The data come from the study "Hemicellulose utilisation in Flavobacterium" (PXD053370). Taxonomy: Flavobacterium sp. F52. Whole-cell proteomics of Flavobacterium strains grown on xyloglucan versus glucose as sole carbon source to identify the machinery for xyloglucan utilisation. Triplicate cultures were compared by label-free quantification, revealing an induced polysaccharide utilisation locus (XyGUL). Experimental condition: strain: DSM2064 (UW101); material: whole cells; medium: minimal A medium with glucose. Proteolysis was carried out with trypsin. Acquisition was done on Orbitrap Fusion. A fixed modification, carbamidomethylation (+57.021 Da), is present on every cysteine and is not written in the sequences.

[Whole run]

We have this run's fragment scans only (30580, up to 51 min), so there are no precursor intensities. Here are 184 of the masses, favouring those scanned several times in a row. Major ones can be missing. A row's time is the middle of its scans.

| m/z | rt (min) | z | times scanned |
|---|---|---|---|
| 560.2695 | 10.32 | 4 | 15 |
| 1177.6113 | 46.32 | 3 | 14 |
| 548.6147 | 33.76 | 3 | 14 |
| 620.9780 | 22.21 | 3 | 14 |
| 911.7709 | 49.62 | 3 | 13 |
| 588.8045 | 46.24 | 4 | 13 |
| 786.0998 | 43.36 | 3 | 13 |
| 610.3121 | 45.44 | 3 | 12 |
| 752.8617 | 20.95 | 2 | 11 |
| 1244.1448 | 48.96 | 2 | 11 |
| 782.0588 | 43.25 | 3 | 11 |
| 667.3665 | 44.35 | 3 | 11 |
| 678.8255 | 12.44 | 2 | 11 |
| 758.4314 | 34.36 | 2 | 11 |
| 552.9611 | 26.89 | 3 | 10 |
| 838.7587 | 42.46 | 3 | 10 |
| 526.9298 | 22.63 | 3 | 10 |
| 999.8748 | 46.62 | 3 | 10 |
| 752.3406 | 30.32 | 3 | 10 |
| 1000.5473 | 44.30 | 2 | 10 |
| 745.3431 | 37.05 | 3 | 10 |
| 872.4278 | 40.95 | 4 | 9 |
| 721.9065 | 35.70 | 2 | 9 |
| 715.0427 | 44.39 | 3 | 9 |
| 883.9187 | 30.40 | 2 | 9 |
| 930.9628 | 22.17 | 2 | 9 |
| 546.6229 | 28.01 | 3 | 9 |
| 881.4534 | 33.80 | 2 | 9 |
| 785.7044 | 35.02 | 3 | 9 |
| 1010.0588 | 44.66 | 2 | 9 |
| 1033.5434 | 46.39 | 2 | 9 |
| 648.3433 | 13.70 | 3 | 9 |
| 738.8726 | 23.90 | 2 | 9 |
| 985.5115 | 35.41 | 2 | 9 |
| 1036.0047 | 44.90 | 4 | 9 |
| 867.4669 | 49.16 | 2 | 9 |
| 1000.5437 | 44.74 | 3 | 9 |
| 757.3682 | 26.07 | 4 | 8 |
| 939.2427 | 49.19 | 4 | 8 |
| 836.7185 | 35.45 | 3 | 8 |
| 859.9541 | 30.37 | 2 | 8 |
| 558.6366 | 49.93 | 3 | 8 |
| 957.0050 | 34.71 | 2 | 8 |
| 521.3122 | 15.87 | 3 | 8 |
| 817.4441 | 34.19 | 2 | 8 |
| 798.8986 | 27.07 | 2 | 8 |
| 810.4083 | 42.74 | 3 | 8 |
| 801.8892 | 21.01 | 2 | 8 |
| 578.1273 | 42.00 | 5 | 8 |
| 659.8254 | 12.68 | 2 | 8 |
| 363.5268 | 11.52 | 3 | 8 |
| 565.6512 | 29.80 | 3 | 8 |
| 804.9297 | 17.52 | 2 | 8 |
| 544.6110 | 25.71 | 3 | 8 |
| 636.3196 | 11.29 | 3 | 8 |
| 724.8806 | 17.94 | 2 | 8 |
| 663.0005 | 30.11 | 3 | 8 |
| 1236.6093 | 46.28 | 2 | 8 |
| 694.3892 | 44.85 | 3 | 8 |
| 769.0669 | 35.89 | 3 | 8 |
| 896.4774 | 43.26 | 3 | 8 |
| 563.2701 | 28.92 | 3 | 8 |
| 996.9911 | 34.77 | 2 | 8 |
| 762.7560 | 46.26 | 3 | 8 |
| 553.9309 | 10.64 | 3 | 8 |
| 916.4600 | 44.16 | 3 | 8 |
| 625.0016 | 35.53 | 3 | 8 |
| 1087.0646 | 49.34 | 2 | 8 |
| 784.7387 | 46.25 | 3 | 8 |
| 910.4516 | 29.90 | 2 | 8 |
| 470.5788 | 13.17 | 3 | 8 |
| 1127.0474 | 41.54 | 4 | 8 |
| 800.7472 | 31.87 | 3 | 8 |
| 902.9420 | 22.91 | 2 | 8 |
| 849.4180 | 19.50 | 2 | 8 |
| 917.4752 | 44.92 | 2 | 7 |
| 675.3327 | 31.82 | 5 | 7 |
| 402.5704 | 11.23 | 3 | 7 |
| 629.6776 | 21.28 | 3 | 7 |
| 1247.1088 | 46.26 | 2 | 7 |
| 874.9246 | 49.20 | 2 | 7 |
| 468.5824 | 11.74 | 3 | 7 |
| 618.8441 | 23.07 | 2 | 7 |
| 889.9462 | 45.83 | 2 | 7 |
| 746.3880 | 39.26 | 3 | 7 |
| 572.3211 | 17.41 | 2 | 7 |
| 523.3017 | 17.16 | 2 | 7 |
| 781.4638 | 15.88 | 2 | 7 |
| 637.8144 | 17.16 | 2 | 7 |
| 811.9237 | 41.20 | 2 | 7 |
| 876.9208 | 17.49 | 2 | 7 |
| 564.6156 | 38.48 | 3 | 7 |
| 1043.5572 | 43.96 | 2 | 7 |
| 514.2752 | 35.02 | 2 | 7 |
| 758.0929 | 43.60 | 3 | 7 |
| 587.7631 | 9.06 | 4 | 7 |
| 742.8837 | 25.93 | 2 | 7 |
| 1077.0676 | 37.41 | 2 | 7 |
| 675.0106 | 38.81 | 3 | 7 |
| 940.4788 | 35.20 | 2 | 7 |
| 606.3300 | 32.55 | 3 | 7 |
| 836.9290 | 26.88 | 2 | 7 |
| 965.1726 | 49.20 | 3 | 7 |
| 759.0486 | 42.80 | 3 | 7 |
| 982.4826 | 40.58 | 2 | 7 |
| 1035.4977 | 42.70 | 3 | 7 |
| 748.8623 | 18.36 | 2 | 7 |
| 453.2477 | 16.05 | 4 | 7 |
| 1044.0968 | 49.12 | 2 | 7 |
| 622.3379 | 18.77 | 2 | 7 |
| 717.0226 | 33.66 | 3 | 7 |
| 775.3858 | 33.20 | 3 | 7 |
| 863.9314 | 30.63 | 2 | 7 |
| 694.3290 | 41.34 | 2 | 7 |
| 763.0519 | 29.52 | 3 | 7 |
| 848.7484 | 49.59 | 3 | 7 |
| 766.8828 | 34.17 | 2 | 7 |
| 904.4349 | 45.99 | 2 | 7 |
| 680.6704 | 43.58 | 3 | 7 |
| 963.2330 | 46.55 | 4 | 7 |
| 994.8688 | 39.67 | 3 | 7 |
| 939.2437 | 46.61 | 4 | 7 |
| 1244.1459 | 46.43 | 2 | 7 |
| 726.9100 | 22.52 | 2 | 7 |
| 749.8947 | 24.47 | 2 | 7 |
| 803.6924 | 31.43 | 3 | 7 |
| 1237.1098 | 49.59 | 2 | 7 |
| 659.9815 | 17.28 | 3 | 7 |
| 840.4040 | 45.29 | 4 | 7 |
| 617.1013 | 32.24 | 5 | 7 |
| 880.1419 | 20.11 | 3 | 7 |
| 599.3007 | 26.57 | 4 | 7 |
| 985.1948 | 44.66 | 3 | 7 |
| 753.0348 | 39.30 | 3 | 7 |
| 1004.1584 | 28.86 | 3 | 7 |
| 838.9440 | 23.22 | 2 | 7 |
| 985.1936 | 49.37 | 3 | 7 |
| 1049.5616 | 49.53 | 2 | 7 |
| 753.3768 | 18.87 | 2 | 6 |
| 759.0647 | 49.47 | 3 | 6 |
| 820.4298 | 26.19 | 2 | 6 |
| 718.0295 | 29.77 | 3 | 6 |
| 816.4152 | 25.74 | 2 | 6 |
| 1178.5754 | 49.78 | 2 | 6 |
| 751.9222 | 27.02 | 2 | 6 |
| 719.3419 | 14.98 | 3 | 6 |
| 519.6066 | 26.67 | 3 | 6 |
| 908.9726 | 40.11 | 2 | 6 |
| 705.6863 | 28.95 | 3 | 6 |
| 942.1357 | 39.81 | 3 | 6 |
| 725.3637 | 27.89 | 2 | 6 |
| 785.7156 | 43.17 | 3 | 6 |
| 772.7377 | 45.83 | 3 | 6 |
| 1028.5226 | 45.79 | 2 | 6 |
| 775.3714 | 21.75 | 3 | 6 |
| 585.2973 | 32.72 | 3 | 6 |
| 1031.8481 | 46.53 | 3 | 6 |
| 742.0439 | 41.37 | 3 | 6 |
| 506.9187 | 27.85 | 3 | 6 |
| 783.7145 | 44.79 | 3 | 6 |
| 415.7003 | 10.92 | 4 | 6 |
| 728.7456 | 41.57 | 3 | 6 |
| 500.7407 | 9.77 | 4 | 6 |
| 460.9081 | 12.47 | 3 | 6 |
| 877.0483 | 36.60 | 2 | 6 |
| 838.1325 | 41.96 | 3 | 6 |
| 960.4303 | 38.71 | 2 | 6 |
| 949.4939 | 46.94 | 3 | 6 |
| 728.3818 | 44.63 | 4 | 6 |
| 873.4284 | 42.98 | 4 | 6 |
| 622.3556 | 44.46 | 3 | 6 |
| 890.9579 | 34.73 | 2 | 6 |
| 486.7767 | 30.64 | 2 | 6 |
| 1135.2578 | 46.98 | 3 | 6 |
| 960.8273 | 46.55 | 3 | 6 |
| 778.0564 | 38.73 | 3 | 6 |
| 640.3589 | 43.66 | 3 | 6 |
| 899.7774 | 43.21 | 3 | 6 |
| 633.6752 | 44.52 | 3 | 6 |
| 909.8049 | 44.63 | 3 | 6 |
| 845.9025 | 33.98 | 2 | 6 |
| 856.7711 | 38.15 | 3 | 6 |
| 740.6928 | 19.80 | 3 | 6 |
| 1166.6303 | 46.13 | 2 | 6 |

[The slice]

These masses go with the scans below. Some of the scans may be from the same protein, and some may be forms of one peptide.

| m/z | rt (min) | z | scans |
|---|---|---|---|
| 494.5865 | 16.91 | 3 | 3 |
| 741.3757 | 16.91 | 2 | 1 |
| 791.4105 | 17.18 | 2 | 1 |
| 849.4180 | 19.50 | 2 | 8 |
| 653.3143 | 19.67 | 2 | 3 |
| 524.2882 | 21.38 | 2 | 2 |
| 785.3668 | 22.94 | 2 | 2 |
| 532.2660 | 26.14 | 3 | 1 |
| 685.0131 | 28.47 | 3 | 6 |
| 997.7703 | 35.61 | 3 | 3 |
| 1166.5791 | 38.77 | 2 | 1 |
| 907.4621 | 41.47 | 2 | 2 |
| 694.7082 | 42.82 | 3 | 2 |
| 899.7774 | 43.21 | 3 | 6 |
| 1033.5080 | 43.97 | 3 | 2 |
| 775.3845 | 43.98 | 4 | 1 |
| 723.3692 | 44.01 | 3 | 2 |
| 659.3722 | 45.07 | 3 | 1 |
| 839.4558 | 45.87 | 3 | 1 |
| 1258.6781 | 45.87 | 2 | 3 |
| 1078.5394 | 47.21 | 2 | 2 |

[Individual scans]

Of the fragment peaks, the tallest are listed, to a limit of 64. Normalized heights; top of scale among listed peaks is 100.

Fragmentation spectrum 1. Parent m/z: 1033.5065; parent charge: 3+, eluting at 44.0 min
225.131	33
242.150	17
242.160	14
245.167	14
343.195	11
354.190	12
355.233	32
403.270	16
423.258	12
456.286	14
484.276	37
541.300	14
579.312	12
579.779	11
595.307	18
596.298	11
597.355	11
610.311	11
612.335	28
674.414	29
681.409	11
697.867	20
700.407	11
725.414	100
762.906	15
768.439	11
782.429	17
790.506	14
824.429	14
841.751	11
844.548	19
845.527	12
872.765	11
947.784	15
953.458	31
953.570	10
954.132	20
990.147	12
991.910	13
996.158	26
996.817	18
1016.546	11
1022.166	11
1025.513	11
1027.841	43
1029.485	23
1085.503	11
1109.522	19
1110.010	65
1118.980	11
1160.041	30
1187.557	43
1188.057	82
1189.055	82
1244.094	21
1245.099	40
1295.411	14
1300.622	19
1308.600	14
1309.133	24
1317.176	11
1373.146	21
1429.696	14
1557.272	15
Identified fragments: 242.150 = b2 | 343.195 = internal-SALA | 355.233 = b3 | 403.270 = y4 | 484.276 = b4 | 595.307 = b5-NH3 | 612.335 = b5 | 674.414 = y7 | 725.414 = b6 | 782.429 = b7 | 1027.841 = precursor-NH3+++ | 1029.485 = y19++ | 1109.522 = y20++ | 1187.557 = y22++ | 1188.057 = y22++ isotope | 1244.094 = y23++ | 1300.622 = b11-NH3
Potential peptides: {"LQLEQLGVCEFMEQSEFADGISALAGKK": "high, 90%"}

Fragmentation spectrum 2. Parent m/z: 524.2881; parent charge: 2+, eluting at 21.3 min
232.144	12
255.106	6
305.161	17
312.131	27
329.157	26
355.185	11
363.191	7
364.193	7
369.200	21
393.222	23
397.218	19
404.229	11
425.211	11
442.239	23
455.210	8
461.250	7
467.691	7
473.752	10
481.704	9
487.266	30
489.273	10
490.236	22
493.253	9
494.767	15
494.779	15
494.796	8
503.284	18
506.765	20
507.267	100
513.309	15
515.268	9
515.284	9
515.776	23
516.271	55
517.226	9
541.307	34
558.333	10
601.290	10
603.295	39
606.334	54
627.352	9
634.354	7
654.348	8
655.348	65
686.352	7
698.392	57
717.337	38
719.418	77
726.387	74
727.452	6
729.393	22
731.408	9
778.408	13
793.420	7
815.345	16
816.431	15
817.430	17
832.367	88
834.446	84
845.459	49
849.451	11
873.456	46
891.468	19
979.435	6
Identified fragments: 305.161 = y2-NH3 | 312.131 = b3-NH3 | 329.157 = b3 | 355.185 = b7-NH3++ | 393.222 = y3 | 425.211 = b4-NH3 | 442.239 = b4 | 487.266 = y8-NH3++ | 490.236 = y4-NH3 | 507.267 = y4 | 513.309 = a5 | 515.284 = precursor-H2O++ | 515.776 = precursor-NH3++ | 541.307 = b5 | 606.334 = y5 | 627.352 = a6 | 655.348 = b6 | 698.392 = a7 | 719.418 = y6 | 726.387 = b7 | 816.431 = y7-H2O | 834.446 = y7 | 845.459 = a8 | 873.456 = b8
Potential peptides: {"GRDLVNAFR": "very high, 99%"}
Protein: GldK (pkn1_2, A0A1G5KD68, Flavobacterium anhuiense)

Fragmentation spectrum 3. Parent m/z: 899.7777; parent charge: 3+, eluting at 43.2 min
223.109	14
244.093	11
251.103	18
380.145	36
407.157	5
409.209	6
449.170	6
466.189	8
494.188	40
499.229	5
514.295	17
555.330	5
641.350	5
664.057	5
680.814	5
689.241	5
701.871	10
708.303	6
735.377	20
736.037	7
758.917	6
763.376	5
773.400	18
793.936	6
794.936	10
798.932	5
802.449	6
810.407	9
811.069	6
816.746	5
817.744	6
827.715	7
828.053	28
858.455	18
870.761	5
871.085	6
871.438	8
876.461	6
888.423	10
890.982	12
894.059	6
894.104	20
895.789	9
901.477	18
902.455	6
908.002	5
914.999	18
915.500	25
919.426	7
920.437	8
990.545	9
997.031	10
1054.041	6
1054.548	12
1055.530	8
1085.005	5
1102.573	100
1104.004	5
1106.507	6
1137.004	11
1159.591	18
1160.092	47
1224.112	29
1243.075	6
Identified fragments: 223.109 = a2 | 244.093 = internal-EN | 251.103 = b2 | 380.145 = b3 | 407.157 = internal-YEN | 466.189 = a4 | 494.188 = b4 | 514.295 = y4 | 689.241 = b6-NH3 | 701.871 = y11++ | 708.303 = b12-NH3++ | 773.400 = y19+++ | 793.936 = y13++ | 858.455 = y14++ | 870.761 = y21+++ | 894.104 = precursor-NH3+++ | 914.999 = y15++ | 915.500 = y15++ isotope | 1054.041 = y17++ | 1054.548 = y17++ isotope | 1102.573 = y18++ | 1159.591 = y19++ | 1160.092 = y19++ isotope | 1224.112 = y20++
Potential peptides: {"SYENPDYIEALHLYSFQLLPER": "high, 90%"}

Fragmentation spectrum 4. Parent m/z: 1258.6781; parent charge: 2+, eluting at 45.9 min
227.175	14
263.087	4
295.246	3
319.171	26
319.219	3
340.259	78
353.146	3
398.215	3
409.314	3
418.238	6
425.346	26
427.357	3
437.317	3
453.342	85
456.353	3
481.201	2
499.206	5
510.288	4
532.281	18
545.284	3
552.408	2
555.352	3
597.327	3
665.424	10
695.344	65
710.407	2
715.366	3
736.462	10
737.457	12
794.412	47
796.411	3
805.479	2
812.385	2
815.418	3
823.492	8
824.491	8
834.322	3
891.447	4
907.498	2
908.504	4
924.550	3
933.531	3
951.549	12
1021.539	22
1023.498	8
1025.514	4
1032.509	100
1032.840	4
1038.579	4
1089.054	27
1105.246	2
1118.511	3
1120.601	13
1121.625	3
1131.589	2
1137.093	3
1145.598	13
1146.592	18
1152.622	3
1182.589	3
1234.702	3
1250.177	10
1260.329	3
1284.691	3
Identified fragments: 227.175 = b2 | 319.171 = y3 | 340.259 = b3 | 418.238 = y4 | 425.346 = a4 | 453.342 = b4 | 532.281 = y5 | 665.424 = b6 | 695.344 = y6 | 736.462 = b7 | 794.412 = y7 | 805.479 = b8-H2O | 823.492 = b8 | 824.491 = b8 isotope | 907.498 = y8 | 933.531 = b9-H2O | 951.549 = b9 | 1021.539 = y9 | 1023.498 = y19-H2O++ | 1032.509 = y19++ | 1038.579 = b10 | 1089.054 = y20++ | 1120.601 = y10 | 1145.598 = y21++ | 1152.622 = b11 | 1250.177 = precursor-NH3++
Potential peptides: {"ILLIPDASQSNMIVNIVYNVGSR": "very high, 99%"}

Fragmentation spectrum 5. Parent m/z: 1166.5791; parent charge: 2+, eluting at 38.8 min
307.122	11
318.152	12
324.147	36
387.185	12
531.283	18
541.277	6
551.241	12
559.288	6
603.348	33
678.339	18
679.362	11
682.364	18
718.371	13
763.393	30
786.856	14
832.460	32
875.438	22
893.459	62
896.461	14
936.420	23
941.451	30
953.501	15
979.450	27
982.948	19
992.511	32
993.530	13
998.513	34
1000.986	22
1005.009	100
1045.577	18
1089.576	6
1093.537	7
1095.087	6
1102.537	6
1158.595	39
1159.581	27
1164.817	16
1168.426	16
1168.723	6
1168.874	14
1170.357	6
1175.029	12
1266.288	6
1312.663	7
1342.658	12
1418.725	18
Identified fragments: 318.152 = y3-NH3 | 324.147 = b2 | 559.288 = internal-PGGSFI | 678.339 = b5 | 682.364 = y6 | 893.459 = y9 | 1093.537 = b20++
Potential peptides: {"WHPEKPYGMTLVPGGSFIMGK": "high, 90%"}
Protein: GldK (pkn1_2, A0A1G5KD68, Flavobacterium anhuiense)

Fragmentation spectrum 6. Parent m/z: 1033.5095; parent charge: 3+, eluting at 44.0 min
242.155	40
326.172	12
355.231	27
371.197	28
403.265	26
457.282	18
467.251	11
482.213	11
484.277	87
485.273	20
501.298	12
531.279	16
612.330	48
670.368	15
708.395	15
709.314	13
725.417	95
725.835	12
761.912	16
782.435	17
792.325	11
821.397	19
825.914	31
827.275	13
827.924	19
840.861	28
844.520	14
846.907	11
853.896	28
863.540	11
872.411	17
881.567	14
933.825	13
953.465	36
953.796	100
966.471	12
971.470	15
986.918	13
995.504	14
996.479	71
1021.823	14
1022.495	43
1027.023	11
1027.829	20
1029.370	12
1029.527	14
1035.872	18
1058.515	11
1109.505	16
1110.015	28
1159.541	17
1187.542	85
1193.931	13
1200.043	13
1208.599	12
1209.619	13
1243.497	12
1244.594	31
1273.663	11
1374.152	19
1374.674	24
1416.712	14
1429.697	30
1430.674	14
Same precursor as scan 1 and at about the same time. Recurring here: that scan's b3, b4, b5, b6, b7, y4, y20++ and y22++.
Identified fragments: 355.231 = b3 | 403.265 = y4 | 467.251 = b4-NH3 | 484.277 = b4 | 612.330 = b5 | 708.395 = b6-NH3 | 725.417 = b6 | 782.435 = b7 | 825.914 = y16++ | 844.520 = y9 | 1027.829 = precursor-NH3+++ | 1109.505 = y20++ | 1110.015 = y20++ isotope | 1187.542 = y22++ | 1430.674 = b12-H2O
Potential peptides: {"LQLEQLGVCEFMEQSEFADGISALAGKK": "high, 90%"}

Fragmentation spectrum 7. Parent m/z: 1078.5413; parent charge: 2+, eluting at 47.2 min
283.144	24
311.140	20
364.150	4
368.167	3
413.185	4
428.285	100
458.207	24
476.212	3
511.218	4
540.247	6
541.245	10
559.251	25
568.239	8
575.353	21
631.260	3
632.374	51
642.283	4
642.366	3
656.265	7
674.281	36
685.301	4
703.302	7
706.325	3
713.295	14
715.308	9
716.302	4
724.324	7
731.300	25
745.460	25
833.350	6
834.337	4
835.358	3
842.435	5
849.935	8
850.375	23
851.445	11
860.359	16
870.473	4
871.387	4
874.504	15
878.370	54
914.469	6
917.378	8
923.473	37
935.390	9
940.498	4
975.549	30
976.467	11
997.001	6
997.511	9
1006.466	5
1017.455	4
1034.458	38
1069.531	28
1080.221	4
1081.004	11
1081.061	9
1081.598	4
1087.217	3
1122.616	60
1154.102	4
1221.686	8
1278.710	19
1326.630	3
Identified fragments: 283.144 = a2 | 311.140 = b2 | 364.150 = internal-FTD | 428.285 = y4 | 458.207 = b3 | 511.218 = internal-FFTD | 541.245 = b4-H2O | 559.251 = b4 | 575.353 = y5 | 632.374 = y6 | 656.265 = b5-H2O | 674.281 = b5 | 703.302 = a6 | 713.295 = b6-H2O | 731.300 = b6 | 745.460 = y7 | 849.935 = y16++ | 850.375 = a7 | 860.359 = b7-H2O | 874.504 = y8 | 878.370 = b7 | 914.469 = y17-H2O++ | 917.378 = b8-H2O | 923.473 = y17++ | 935.390 = b8 | 975.549 = y9 | 997.001 = y18++ | 997.511 = y18++ isotope | 1006.466 = a9 | 1034.458 = b9 | 1069.531 = precursor-H2O++ | 1122.616 = y10 | 1221.686 = y11 | 1278.710 = y12
Potential peptides: {"YFFTDGFGVFTELGFPIAK": "moderate, 70%", "YFFTDGFGVFTEIGFPIAK": "very low, 30%"}
Mass alone cannot separate the I and L versions.
Protein: Outer membrane protein beta-barrel domain-containing protein (SAMN02927916_1000, A0ABY0LDC4, Flavobacterium anhuiense)

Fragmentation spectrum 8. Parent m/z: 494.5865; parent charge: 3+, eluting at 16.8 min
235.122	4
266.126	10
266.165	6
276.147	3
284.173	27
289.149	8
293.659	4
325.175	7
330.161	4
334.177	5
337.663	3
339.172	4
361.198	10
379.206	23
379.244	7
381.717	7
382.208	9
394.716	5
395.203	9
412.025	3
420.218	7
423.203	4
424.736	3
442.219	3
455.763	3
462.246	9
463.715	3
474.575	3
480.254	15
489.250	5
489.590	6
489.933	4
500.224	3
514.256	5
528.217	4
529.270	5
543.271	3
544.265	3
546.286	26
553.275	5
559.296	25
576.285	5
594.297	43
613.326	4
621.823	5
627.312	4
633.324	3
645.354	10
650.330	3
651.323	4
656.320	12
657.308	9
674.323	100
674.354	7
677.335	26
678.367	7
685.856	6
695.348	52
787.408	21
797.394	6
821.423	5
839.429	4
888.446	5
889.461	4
Identified fragments: 266.126 = b2 | 284.173 = y2 | 337.663 = y5++ | 339.172 = b6-H2O++ | 361.198 = b3-H2O | 379.206 = b3 | 395.203 = y3-NH3 | 462.246 = b4-H2O | 480.254 = b4 | 528.217 = internal-DFQH | 543.271 = y9-H2O++ | 559.296 = y4 | 576.285 = b5-H2O | 594.297 = b5 | 656.320 = y5-H2O | 657.308 = y5-NH3 | 674.323 = y5 | 677.335 = b6-H2O | 695.348 = b6 | 787.408 = y6 | 888.446 = y7
Potential peptides: {"HQITNTIDFQHK": "very high, 99%"}

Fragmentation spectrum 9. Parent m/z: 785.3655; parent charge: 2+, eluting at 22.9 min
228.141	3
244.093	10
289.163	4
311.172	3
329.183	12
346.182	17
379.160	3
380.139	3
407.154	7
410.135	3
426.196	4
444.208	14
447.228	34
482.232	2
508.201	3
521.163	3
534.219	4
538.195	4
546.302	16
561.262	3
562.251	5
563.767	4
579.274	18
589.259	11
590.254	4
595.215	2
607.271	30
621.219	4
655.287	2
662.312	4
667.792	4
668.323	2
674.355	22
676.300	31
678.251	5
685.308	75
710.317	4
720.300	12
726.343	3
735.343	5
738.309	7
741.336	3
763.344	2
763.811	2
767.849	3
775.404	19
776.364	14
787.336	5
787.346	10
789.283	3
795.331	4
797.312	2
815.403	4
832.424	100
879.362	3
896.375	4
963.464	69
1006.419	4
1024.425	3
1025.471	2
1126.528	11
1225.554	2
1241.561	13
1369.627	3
Identified fragments: 244.093 = internal-QD | 289.163 = y3 | 311.172 = b3-H2O | 329.183 = b3 | 346.182 = y4 | 407.154 = internal-QDY | 410.135 = internal-DYM | 426.196 = b4-H2O | 444.208 = b4 | 447.228 = y5 | 482.232 = y10++ | 538.195 = internal-QDYM | 546.302 = y6 | 563.767 = y11++ | 579.274 = a5 | 589.259 = b5-H2O | 607.271 = b5 | 674.355 = y7 | 676.300 = y13-H2O++ | 685.308 = y13++ | 710.317 = a6 | 720.300 = b6-H2O | 738.309 = b6 | 775.404 = y8 | 776.364 = precursor-H2O++ | 795.331 = b7 | 815.403 = y9-NH3 | 832.424 = y9 | 879.362 = b8-NH3 | 896.375 = b8 | 963.464 = y10 | 1006.419 = b9-H2O | 1024.425 = b9 | 1126.528 = y11 | 1241.561 = y12 | 1369.627 = y13
Potential peptides: {"TVQDYMGTQVTGGGR": "moderate, 65%", "TVQDYMGTQVTGNR": "very low, 25%"}
The fragments do not clearly separate these candidates.

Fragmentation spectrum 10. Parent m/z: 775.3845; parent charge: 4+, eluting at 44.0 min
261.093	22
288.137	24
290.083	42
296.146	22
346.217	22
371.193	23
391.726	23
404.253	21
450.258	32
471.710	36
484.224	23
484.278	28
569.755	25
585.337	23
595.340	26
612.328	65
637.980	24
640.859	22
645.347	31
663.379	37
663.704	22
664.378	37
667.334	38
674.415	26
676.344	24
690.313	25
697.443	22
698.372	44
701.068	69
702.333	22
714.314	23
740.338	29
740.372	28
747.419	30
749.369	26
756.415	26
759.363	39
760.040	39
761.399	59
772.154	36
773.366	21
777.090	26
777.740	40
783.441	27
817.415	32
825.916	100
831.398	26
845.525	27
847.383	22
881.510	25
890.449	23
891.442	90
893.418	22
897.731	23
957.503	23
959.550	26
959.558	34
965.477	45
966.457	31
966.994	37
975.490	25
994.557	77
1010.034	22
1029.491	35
The same neutral mass as scan 6, in a different charge state and at about the same time. Recurring here: scan 6's b4, b5 and y16++.
Identified fragments: 371.193 = internal-QLE | 484.278 = b4 | 612.328 = b5 | 645.347 = y13-NH3++ | 674.415 = y7 | 761.399 = y15++ | 817.415 = y16-NH3++ | 825.916 = y16++ | 881.510 = b8 | 891.442 = y17++ | 959.550 = y10 | 1029.491 = y19++
Potential peptides: {"LQLEQLGVCEFMEQSEFADGISALAGKK": "high, 90%"}

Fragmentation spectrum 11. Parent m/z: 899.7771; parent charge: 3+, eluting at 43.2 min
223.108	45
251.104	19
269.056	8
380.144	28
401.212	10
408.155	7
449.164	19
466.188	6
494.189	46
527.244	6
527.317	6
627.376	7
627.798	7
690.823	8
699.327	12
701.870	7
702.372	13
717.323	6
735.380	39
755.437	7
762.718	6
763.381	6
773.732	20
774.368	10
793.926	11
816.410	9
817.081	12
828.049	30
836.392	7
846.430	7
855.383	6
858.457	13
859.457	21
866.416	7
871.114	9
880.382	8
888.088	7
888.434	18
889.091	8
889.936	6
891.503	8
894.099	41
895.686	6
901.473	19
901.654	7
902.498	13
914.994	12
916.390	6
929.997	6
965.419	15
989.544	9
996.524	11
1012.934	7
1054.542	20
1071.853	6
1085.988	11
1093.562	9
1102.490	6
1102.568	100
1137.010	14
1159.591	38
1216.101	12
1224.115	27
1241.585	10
Same precursor as scan 3 and at about the same time. Shared peaks include that scan's b4, y11++, y13++, y14++, y15++, y18++, y19++ and y20++.
Identified fragments: 223.108 = a2 | 251.104 = b2 | 380.144 = b3 | 401.212 = y3 | 466.188 = a4 | 494.189 = b4 | 627.376 = y5 | 701.870 = y11++ | 755.437 = y6 | 793.926 = y13++ | 816.410 = y20+++ | 858.457 = y14++ | 894.099 = precursor-NH3+++ | 902.498 = y7 | 914.994 = y15++ | 989.544 = y8 | 996.524 = y16++ | 1093.562 = y18-H2O++ | 1102.568 = y18++ | 1159.591 = y19++ | 1224.115 = y20++
Potential peptides: {"SYENPDYIEALHLYSFQLLPER": "very high, 99%"}

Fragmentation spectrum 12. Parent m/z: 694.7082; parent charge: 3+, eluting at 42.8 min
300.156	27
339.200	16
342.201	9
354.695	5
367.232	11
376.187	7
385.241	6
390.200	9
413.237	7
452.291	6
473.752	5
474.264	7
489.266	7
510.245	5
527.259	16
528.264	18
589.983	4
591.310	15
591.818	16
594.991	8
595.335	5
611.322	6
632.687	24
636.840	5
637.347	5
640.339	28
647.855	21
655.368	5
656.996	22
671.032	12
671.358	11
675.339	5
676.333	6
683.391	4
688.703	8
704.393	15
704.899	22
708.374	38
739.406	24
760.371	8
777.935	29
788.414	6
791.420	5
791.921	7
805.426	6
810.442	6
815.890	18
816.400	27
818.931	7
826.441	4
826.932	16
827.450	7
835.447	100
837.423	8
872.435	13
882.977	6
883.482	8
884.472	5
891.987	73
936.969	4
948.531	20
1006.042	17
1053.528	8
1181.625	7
Identified fragments: 300.156 = b3 | 342.201 = internal-DLI | 376.187 = internal-IDF | 385.241 = a4 | 390.200 = y3 | 413.237 = b4 | 489.266 = internal-LIDF | 527.259 = y4 | 528.264 = b5 | 591.310 = y10++ | 594.991 = y15+++ | 632.687 = y16+++ | 636.840 = b11++ | 637.347 = b11++ isotope | 640.339 = y5 | 647.855 = y11++ | 671.032 = y17+++ | 675.339 = b6 | 688.703 = precursor-H2O+++ | 704.393 = y12++ | 704.899 = y12++ isotope | 739.406 = y6 | 777.935 = y13++ | 788.414 = b7 | 810.442 = y7 | 826.441 = y14-H2O++ | 826.932 = y14-NH3++ | 835.447 = y14++ | 882.977 = y15-H2O++ | 883.482 = b8-H2O | 891.987 = y15++ | 948.531 = y16++ | 1006.042 = y17++ | 1053.528 = y9 | 1181.625 = y10
Potential peptides: {"ADLIDFLIKNEAVLHNEK": "very high, 99%"}
Protein: Methylglyoxal synthase (mgsA, A0A444W5S6, Flavobacterium anhuiense)

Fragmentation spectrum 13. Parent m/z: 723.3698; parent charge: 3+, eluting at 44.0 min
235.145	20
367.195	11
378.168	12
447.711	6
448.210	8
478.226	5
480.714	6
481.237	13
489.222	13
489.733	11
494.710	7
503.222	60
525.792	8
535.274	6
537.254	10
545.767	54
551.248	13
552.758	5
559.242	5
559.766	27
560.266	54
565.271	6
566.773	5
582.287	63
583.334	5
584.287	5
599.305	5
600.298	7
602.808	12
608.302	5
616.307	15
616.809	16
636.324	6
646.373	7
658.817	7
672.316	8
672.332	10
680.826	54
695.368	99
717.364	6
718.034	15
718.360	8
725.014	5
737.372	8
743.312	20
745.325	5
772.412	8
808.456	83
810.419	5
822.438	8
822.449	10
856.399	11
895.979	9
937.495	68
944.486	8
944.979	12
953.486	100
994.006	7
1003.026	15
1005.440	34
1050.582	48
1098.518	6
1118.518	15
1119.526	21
Identified fragments: 235.145 = a2 | 367.195 = y3 | 378.168 = b3 | 481.237 = y4 | 494.710 = b8-NH3++ | 503.222 = b8++ | 525.792 = y9++ | 551.248 = b9-NH3++ | 559.766 = b9++ | 582.287 = y5 | 616.307 = b10++ | 616.809 = b10++ isotope | 646.373 = y11++ | 672.316 = b11-NH3++ | 680.826 = b11++ | 695.368 = y6 | 717.364 = precursor-H2O+++ | 737.372 = b12++ | 745.325 = b6-H2O | 808.456 = y7 | 822.438 = y14++ | 895.979 = y15++ | 937.495 = y8 | 944.486 = y16-H2O++ | 944.979 = y16-NH3++ | 953.486 = y16++ | 994.006 = y17-H2O++ | 1003.026 = y17++ | 1005.440 = b8 | 1050.582 = y9 | 1118.518 = b9 | 1119.526 = b9 isotope
Potential peptides: {"YVDFTHNQILEILTNYGK": "very high, 99%"}

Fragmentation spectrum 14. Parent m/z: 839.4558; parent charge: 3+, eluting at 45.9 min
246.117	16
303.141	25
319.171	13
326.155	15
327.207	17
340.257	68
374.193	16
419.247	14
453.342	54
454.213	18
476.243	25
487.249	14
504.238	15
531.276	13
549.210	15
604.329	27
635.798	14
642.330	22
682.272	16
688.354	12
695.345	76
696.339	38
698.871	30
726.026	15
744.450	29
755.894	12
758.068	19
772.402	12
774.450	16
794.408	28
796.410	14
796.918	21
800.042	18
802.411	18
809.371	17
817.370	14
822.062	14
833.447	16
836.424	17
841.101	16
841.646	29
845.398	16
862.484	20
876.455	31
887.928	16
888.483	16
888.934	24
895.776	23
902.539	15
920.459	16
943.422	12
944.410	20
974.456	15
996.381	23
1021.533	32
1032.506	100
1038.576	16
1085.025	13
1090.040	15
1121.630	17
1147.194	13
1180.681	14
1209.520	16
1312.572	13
The same neutral mass as scan 4, at another charge and at about the same time. Recurring here: that scan's b3, b4, b10, y3, y6, y7, y9 and y19++.
Identified fragments: 319.171 = y3 | 340.257 = b3 | 453.342 = b4 | 695.345 = y6 | 794.408 = y7 | 833.447 = precursor-H2O+++ | 1021.533 = y9 | 1032.506 = y19++ | 1038.576 = b10
Potential peptides: {"ILLIPDASQSNMIVNIVYNVGSR": "high, 90%"}

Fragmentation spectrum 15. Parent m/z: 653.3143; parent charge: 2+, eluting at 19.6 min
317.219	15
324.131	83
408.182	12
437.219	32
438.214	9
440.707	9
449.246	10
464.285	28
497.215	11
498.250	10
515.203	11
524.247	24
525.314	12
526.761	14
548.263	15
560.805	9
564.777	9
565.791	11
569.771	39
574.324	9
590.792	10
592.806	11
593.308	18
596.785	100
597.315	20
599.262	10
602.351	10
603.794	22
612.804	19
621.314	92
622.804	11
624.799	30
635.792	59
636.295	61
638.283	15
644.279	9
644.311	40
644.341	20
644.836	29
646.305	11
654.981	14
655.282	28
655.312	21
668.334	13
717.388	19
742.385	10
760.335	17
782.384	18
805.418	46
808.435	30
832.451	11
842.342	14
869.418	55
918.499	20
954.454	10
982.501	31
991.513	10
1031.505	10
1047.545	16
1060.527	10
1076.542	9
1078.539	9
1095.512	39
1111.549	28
Identified fragments: 317.219 = y3 | 324.131 = b3 | 437.219 = b4 | 464.285 = y4 | 515.203 = b10-NH3++ | 524.247 = b5 | 592.806 = y11-CH4SO++ | 621.314 = precursor-CH4SO++ | 624.799 = y11++ | 638.283 = b6 | 644.311 = precursor-H2O++ | 668.334 = y6 | 782.384 = y7 | 805.418 = y8-CH4SO | 842.342 = b8 | 869.418 = y8 | 918.499 = y9-CH4SO | 982.501 = y9 | 1047.545 = y10-CH4SO | 1111.549 = y10
Potential peptides: {"GHELSNGM[Oxidation]FGIK": "very high, 99%"}
Protein: Large ribosomal subunit protein uL16 (rplP, A0A1G5J900, Flavobacterium anhuiense)

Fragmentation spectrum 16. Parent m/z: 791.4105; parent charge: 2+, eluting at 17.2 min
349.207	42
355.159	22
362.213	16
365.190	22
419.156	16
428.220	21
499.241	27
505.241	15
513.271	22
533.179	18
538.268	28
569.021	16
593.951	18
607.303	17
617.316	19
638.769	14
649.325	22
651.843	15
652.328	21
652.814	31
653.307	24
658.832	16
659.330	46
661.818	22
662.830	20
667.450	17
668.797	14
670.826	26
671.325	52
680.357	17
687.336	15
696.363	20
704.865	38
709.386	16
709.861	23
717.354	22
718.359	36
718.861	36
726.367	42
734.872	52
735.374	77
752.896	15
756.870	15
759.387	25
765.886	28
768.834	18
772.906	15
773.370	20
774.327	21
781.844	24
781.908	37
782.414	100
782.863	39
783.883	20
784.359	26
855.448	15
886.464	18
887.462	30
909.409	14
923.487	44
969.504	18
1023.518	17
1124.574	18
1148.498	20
Identified fragments: 349.207 = y3 | 365.190 = internal-HNI | 617.316 = b10++ | 658.832 = b11-H2O++ | 659.330 = y5 | 661.818 = y11-H2O++ | 670.826 = y11++ | 696.363 = b6 | 718.359 = b12++ | 718.861 = b12++ isotope | 726.367 = y12-NH3++ | 734.872 = y12++ | 735.374 = y12++ isotope | 782.414 = precursor-H2O++ | 886.464 = y7 | 923.487 = b8 | 1023.518 = y8 | 1124.574 = y9
Potential peptides: {"IKESTHNIFYTTK": "high, 90%"}

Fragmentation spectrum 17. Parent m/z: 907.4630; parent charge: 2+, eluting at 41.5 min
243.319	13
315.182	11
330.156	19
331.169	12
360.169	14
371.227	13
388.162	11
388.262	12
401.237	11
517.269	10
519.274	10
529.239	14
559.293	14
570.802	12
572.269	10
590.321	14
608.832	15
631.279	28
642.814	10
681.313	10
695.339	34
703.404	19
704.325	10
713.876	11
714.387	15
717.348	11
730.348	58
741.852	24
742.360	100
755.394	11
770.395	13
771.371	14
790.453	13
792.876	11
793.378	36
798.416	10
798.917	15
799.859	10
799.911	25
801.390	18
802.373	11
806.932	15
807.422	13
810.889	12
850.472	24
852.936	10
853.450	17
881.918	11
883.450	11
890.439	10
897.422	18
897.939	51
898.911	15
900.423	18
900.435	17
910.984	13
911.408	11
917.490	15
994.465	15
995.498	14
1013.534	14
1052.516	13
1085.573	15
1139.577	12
Identified fragments: 388.162 = b4 | 590.321 = y5 | 631.279 = b6 | 703.404 = y6 | 713.876 = y12++ | 730.348 = b7 | 798.416 = y13-NH3++ | 798.917 = y13-NH3++ isotope | 801.390 = b8 | 850.472 = y7 | 1013.534 = y8
Potential peptides: {"GGSWKDVAYFLQVSTR": "very high, 99%"}
Protein: GldK (pkn1_2, A0A1G5KD68, Flavobacterium anhuiense)

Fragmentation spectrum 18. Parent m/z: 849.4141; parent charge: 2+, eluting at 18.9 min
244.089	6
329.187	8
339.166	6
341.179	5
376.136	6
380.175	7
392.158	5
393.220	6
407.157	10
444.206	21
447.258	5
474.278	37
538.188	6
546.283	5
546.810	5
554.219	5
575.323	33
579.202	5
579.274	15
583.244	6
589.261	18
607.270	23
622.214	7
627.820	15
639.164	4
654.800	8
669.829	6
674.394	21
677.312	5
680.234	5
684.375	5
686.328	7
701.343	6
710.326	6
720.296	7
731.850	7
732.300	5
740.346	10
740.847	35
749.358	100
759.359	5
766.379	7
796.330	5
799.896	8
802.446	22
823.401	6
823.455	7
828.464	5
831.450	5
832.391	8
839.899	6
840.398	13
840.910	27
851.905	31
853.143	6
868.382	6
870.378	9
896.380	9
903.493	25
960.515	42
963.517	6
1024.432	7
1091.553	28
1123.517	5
Identified fragments: 329.187 = b3 | 393.220 = y8-NH3++ | 407.157 = internal-QDY | 444.206 = b4 | 474.278 = y5 | 546.283 = y11++ | 575.323 = y6 | 579.274 = a5 | 589.261 = b5-H2O | 607.270 = b5 | 627.820 = y12++ | 674.394 = y7 | 720.296 = b6-H2O | 740.346 = y14-H2O++ | 740.847 = y14-NH3++ | 749.358 = y14++ | 802.446 = y8 | 840.398 = precursor-H2O++ | 840.910 = precursor-NH3++ | 868.382 = a8 | 896.380 = b8 | 903.493 = y9 | 960.515 = y10 | 1024.432 = b9 | 1091.553 = y11 | 1123.517 = b10
Potential peptides: {"TVQDYMGTQVTGGGRK": "moderate, 70%", "TVQDYMGTQVTGNRK": "very low, 20%"}
The fragments do not clearly separate these candidates.

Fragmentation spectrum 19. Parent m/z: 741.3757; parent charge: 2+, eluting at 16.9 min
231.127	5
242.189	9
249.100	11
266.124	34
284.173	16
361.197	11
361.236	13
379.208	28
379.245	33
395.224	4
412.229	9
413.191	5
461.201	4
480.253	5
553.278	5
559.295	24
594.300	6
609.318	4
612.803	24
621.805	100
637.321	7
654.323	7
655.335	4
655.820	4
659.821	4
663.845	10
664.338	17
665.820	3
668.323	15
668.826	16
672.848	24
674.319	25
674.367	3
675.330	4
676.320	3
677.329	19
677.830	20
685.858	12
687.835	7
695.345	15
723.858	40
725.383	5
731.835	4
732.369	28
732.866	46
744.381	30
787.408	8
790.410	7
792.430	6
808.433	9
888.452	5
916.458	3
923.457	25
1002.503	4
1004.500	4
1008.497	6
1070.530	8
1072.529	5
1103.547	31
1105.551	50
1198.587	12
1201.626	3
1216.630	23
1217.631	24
Same neutral mass as scan 8, at another charge and at about the same time. Shared peaks include scan 8's b4, b5, b6, y2, y4, y5, y6 and y7.
Identified fragments: 249.100 = b2-NH3 | 266.124 = b2 | 284.173 = y2 | 361.197 = b3-H2O | 379.208 = b3 | 412.229 = y3 | 413.191 = internal-FQH | 480.253 = b4 | 559.295 = y4 | 594.300 = b5 | 659.821 = b11-NH3++ | 663.845 = y11-H2O++ | 664.338 = y11-NH3++ | 668.323 = b11++ | 668.826 = b11++ isotope | 672.848 = y11++ | 674.319 = y5 | 677.329 = b6-H2O | 695.345 = b6 | 732.369 = precursor-H2O++ | 732.866 = precursor-NH3++ | 787.408 = y6 | 790.410 = b7-H2O | 808.433 = b7 | 888.452 = y7 | 923.457 = b8 | 1002.503 = y8 | 1070.530 = b9 | 1103.547 = y9 | 1198.587 = b10 | 1216.630 = y10 | 1217.631 = y10 isotope
Potential peptides: {"HQITNTIDFQHK": "very high, 99%"}

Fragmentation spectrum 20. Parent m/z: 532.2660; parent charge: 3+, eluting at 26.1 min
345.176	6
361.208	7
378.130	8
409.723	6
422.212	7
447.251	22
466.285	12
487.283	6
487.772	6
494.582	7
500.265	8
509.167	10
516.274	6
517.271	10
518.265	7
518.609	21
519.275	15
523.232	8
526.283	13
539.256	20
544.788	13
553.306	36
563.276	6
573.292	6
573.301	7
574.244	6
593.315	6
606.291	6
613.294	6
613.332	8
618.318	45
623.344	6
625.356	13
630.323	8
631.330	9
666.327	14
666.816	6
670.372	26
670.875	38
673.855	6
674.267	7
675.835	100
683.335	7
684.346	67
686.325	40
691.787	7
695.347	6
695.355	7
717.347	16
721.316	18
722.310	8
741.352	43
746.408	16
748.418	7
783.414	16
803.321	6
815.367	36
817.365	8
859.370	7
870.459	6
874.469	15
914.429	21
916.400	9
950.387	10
Identified fragments: 378.130 = internal-DFD | 487.283 = y8++ | 509.167 = internal-MDFD | 544.788 = y9++ | 618.318 = y5 | 666.816 = y11-H2O++ | 675.835 = y11++ | 721.316 = b6 | 741.352 = y12++ | 746.408 = y6 | 874.469 = y7
Potential peptides: {"IMDFDVQKDQVTR": "very high, 99%"}

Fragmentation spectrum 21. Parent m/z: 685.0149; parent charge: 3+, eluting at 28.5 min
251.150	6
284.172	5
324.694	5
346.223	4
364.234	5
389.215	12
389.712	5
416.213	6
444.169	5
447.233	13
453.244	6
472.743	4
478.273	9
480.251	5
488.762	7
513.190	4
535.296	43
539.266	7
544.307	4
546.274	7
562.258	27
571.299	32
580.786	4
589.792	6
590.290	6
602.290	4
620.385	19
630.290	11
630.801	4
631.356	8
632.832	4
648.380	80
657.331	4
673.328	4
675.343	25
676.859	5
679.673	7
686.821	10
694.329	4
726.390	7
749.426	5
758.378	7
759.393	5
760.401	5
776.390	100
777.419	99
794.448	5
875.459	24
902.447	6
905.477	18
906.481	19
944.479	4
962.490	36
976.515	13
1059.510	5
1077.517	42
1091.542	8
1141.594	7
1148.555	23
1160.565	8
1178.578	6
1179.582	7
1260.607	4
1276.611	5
Identified fragments: 251.150 = b2 | 284.172 = y2 | 324.694 = b6++ | 346.223 = b3-H2O | 364.234 = b3 | 389.215 = b7++ | 444.169 = internal-EQAD | 447.233 = y3 | 453.244 = b8++ | 472.743 = y8-H2O++ | 478.273 = b4 | 480.251 = b9-NH3++ | 488.762 = b9++ | 535.296 = b5 | 539.266 = y9++ | 546.274 = b10++ | 562.258 = y4 | 580.786 = b11-H2O++ | 589.792 = b11++ | 590.290 = b11++ isotope | 620.385 = a6 | 630.290 = y11-NH3++ | 631.356 = b6-NH3 | 648.380 = b6 | 657.331 = y5-H2O | 675.343 = y5 | 694.329 = y12-H2O++ | 749.426 = a7 | 758.378 = y6-H2O | 760.401 = b7-NH3 | 776.390 = y6 | 777.419 = b7 | 875.459 = y7 | 905.477 = b8 | 906.481 = b8 isotope | 944.479 = y8-H2O | 962.490 = y8 | 976.515 = b9 | 1059.510 = y9-H2O | 1077.517 = y9 | 1091.542 = b10 | 1148.555 = y10 | 1160.565 = b11-H2O | 1178.578 = b11 | 1179.582 = b11 isotope | 1260.607 = b12-NH3 | 1276.611 = y11
Potential peptides: {"HLLNGIEQADSVTIDYHK": "very high, 99%"}

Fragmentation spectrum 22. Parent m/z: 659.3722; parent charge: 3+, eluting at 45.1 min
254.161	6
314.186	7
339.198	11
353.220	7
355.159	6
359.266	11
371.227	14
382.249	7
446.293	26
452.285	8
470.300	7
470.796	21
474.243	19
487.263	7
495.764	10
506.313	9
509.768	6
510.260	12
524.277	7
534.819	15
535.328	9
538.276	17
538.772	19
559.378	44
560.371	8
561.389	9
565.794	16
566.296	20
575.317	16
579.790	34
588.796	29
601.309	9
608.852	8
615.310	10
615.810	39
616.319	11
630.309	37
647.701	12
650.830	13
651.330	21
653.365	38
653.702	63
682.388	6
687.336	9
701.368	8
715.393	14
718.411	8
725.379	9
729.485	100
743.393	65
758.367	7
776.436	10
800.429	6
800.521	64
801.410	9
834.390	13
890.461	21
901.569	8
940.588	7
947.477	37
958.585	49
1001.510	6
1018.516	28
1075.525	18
Identified fragments: 355.159 = b4-H2O | 359.266 = y3 | 371.227 = internal-LKE | 446.293 = y4 | 470.796 = y10-H2O++ | 474.243 = b9++ | 506.313 = y11-H2O++ | 509.768 = b10++ | 534.819 = y12-H2O++ | 538.276 = b11++ | 559.378 = y5 | 579.790 = b12-H2O++ | 588.796 = b12++ | 608.852 = y13-NH3++ | 615.310 = b13-H2O++ | 615.810 = b13-NH3++ | 630.309 = b6 | 650.830 = b14-H2O++ | 651.330 = b14-NH3++ | 653.365 = precursor-H2O+++ | 653.702 = precursor-NH3+++ | 715.393 = a7 | 725.379 = b7-H2O | 729.485 = y7 | 743.393 = b7 | 800.429 = b17-H2O++ | 800.521 = y8 | 890.461 = b8 | 901.569 = y9 | 940.588 = y10-H2O | 947.477 = b9 | 958.585 = y10 | 1018.516 = b10 | 1075.525 = b11
Potential peptides: {"N[Deamidated]GSLKEIFGAGTAAVISVIK": "high, 95%"}
Protein: Branched-chain-amino-acid aminotransferase (NU08_0353, A0A444W5E2, Flavobacterium anhuiense)

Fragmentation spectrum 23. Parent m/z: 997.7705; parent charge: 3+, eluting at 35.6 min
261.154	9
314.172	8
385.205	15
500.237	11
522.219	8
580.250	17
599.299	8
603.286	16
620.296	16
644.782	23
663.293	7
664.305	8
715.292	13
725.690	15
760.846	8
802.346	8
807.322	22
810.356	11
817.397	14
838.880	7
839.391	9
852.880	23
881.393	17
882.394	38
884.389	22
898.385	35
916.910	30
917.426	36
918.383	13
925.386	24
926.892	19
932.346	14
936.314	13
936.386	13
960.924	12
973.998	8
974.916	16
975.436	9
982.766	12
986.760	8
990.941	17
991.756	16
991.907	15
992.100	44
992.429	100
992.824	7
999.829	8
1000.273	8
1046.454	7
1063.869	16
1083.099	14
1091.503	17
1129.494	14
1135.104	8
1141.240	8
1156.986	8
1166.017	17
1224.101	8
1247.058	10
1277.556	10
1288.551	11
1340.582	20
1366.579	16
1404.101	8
Identified fragments: 261.154 = y3 | 314.172 = b3 | 385.205 = b4 | 500.237 = b5 | 580.250 = y11++ | 620.296 = y7 | 663.293 = b6 | 810.356 = b7 | 852.880 = b15++ | 882.394 = y9 | 916.910 = b16++ | 918.383 = y17-NH3++ | 926.892 = y17++ | 991.756 = precursor-H2O+++ | 992.100 = precursor-NH3+++ | 992.429 = precursor-NH3+++ isotope | 1046.454 = b18-H2O++ | 1340.582 = y13-H2O | 1404.101 = y25++
Potential peptides: {"LAEADYFSLEHNENAQNYFDNSASGGK": "high, 90%"}
Protein: Hydrolase (BB050_00204, A0AAC9GGD4, Flavobacterium anhuiense)

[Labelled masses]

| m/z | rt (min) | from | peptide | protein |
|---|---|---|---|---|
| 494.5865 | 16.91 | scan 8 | HQITNTIDFQHK | - |
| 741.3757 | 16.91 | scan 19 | HQITNTIDFQHK | - |
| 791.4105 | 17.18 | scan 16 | IKESTHNIFYTTK | - |
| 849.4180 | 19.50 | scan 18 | TVQDYMGTQVTGGGRK (uncertain) | - |
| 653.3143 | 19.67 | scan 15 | GHELSNGM[Oxidation]FGIK | rplP |
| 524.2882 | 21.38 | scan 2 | GRDLVNAFR | GldK (A0A1G5KD68) |
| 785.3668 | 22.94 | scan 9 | TVQDYMGTQVTGGGR (uncertain) | - |
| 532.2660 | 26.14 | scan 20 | IMDFDVQKDQVTR | - |
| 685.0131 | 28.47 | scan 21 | HLLNGIEQADSVTIDYHK | - |
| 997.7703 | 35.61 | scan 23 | LAEADYFSLEHNENAQNYFDNSASGGK | Hydrolase (A0AAC9GGD4) |
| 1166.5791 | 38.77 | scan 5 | WHPEKPYGMTLVPGGSFIMGK | GldK (A0A1G5KD68) |
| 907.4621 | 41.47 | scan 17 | GGSWKDVAYFLQVSTR | GldK (A0A1G5KD68) |
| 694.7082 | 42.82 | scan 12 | ADLIDFLIKNEAVLHNEK | mgsA |
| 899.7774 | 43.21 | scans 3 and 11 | SYENPDYIEALHLYSFQLLPER | - |
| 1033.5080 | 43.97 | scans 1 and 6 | LQLEQLGVCEFMEQSEFADGISALAGKK | - |
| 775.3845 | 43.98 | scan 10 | LQLEQLGVCEFMEQSEFADGISALAGKK | - |
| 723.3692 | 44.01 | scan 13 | YVDFTHNQILEILTNYGK | - |
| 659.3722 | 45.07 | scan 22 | N[Deamidated]GSLKEIFGAGTAAVISVIK | Branched-chain-amino-acid aminotransferase (A0A444W5E2) |
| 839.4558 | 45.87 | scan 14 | ILLIPDASQSNMIVNIVYNVGSR | - |
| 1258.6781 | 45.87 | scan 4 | ILLIPDASQSNMIVNIVYNVGSR | - |
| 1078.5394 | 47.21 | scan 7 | YFFTDGFGVFTELGFPIAK (I or L uncertain) | Outer membrane protein beta-barrel domain-containing protein (A0ABY0LDC4) |

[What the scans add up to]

- Scans 2, 5 and 17: 3 peptides of GldK (pkn1_2, A0A1G5KD68, Flavobacterium anhuiense). These scans cover residues 34-54, 302-310 and 418-433 of its 464 residues.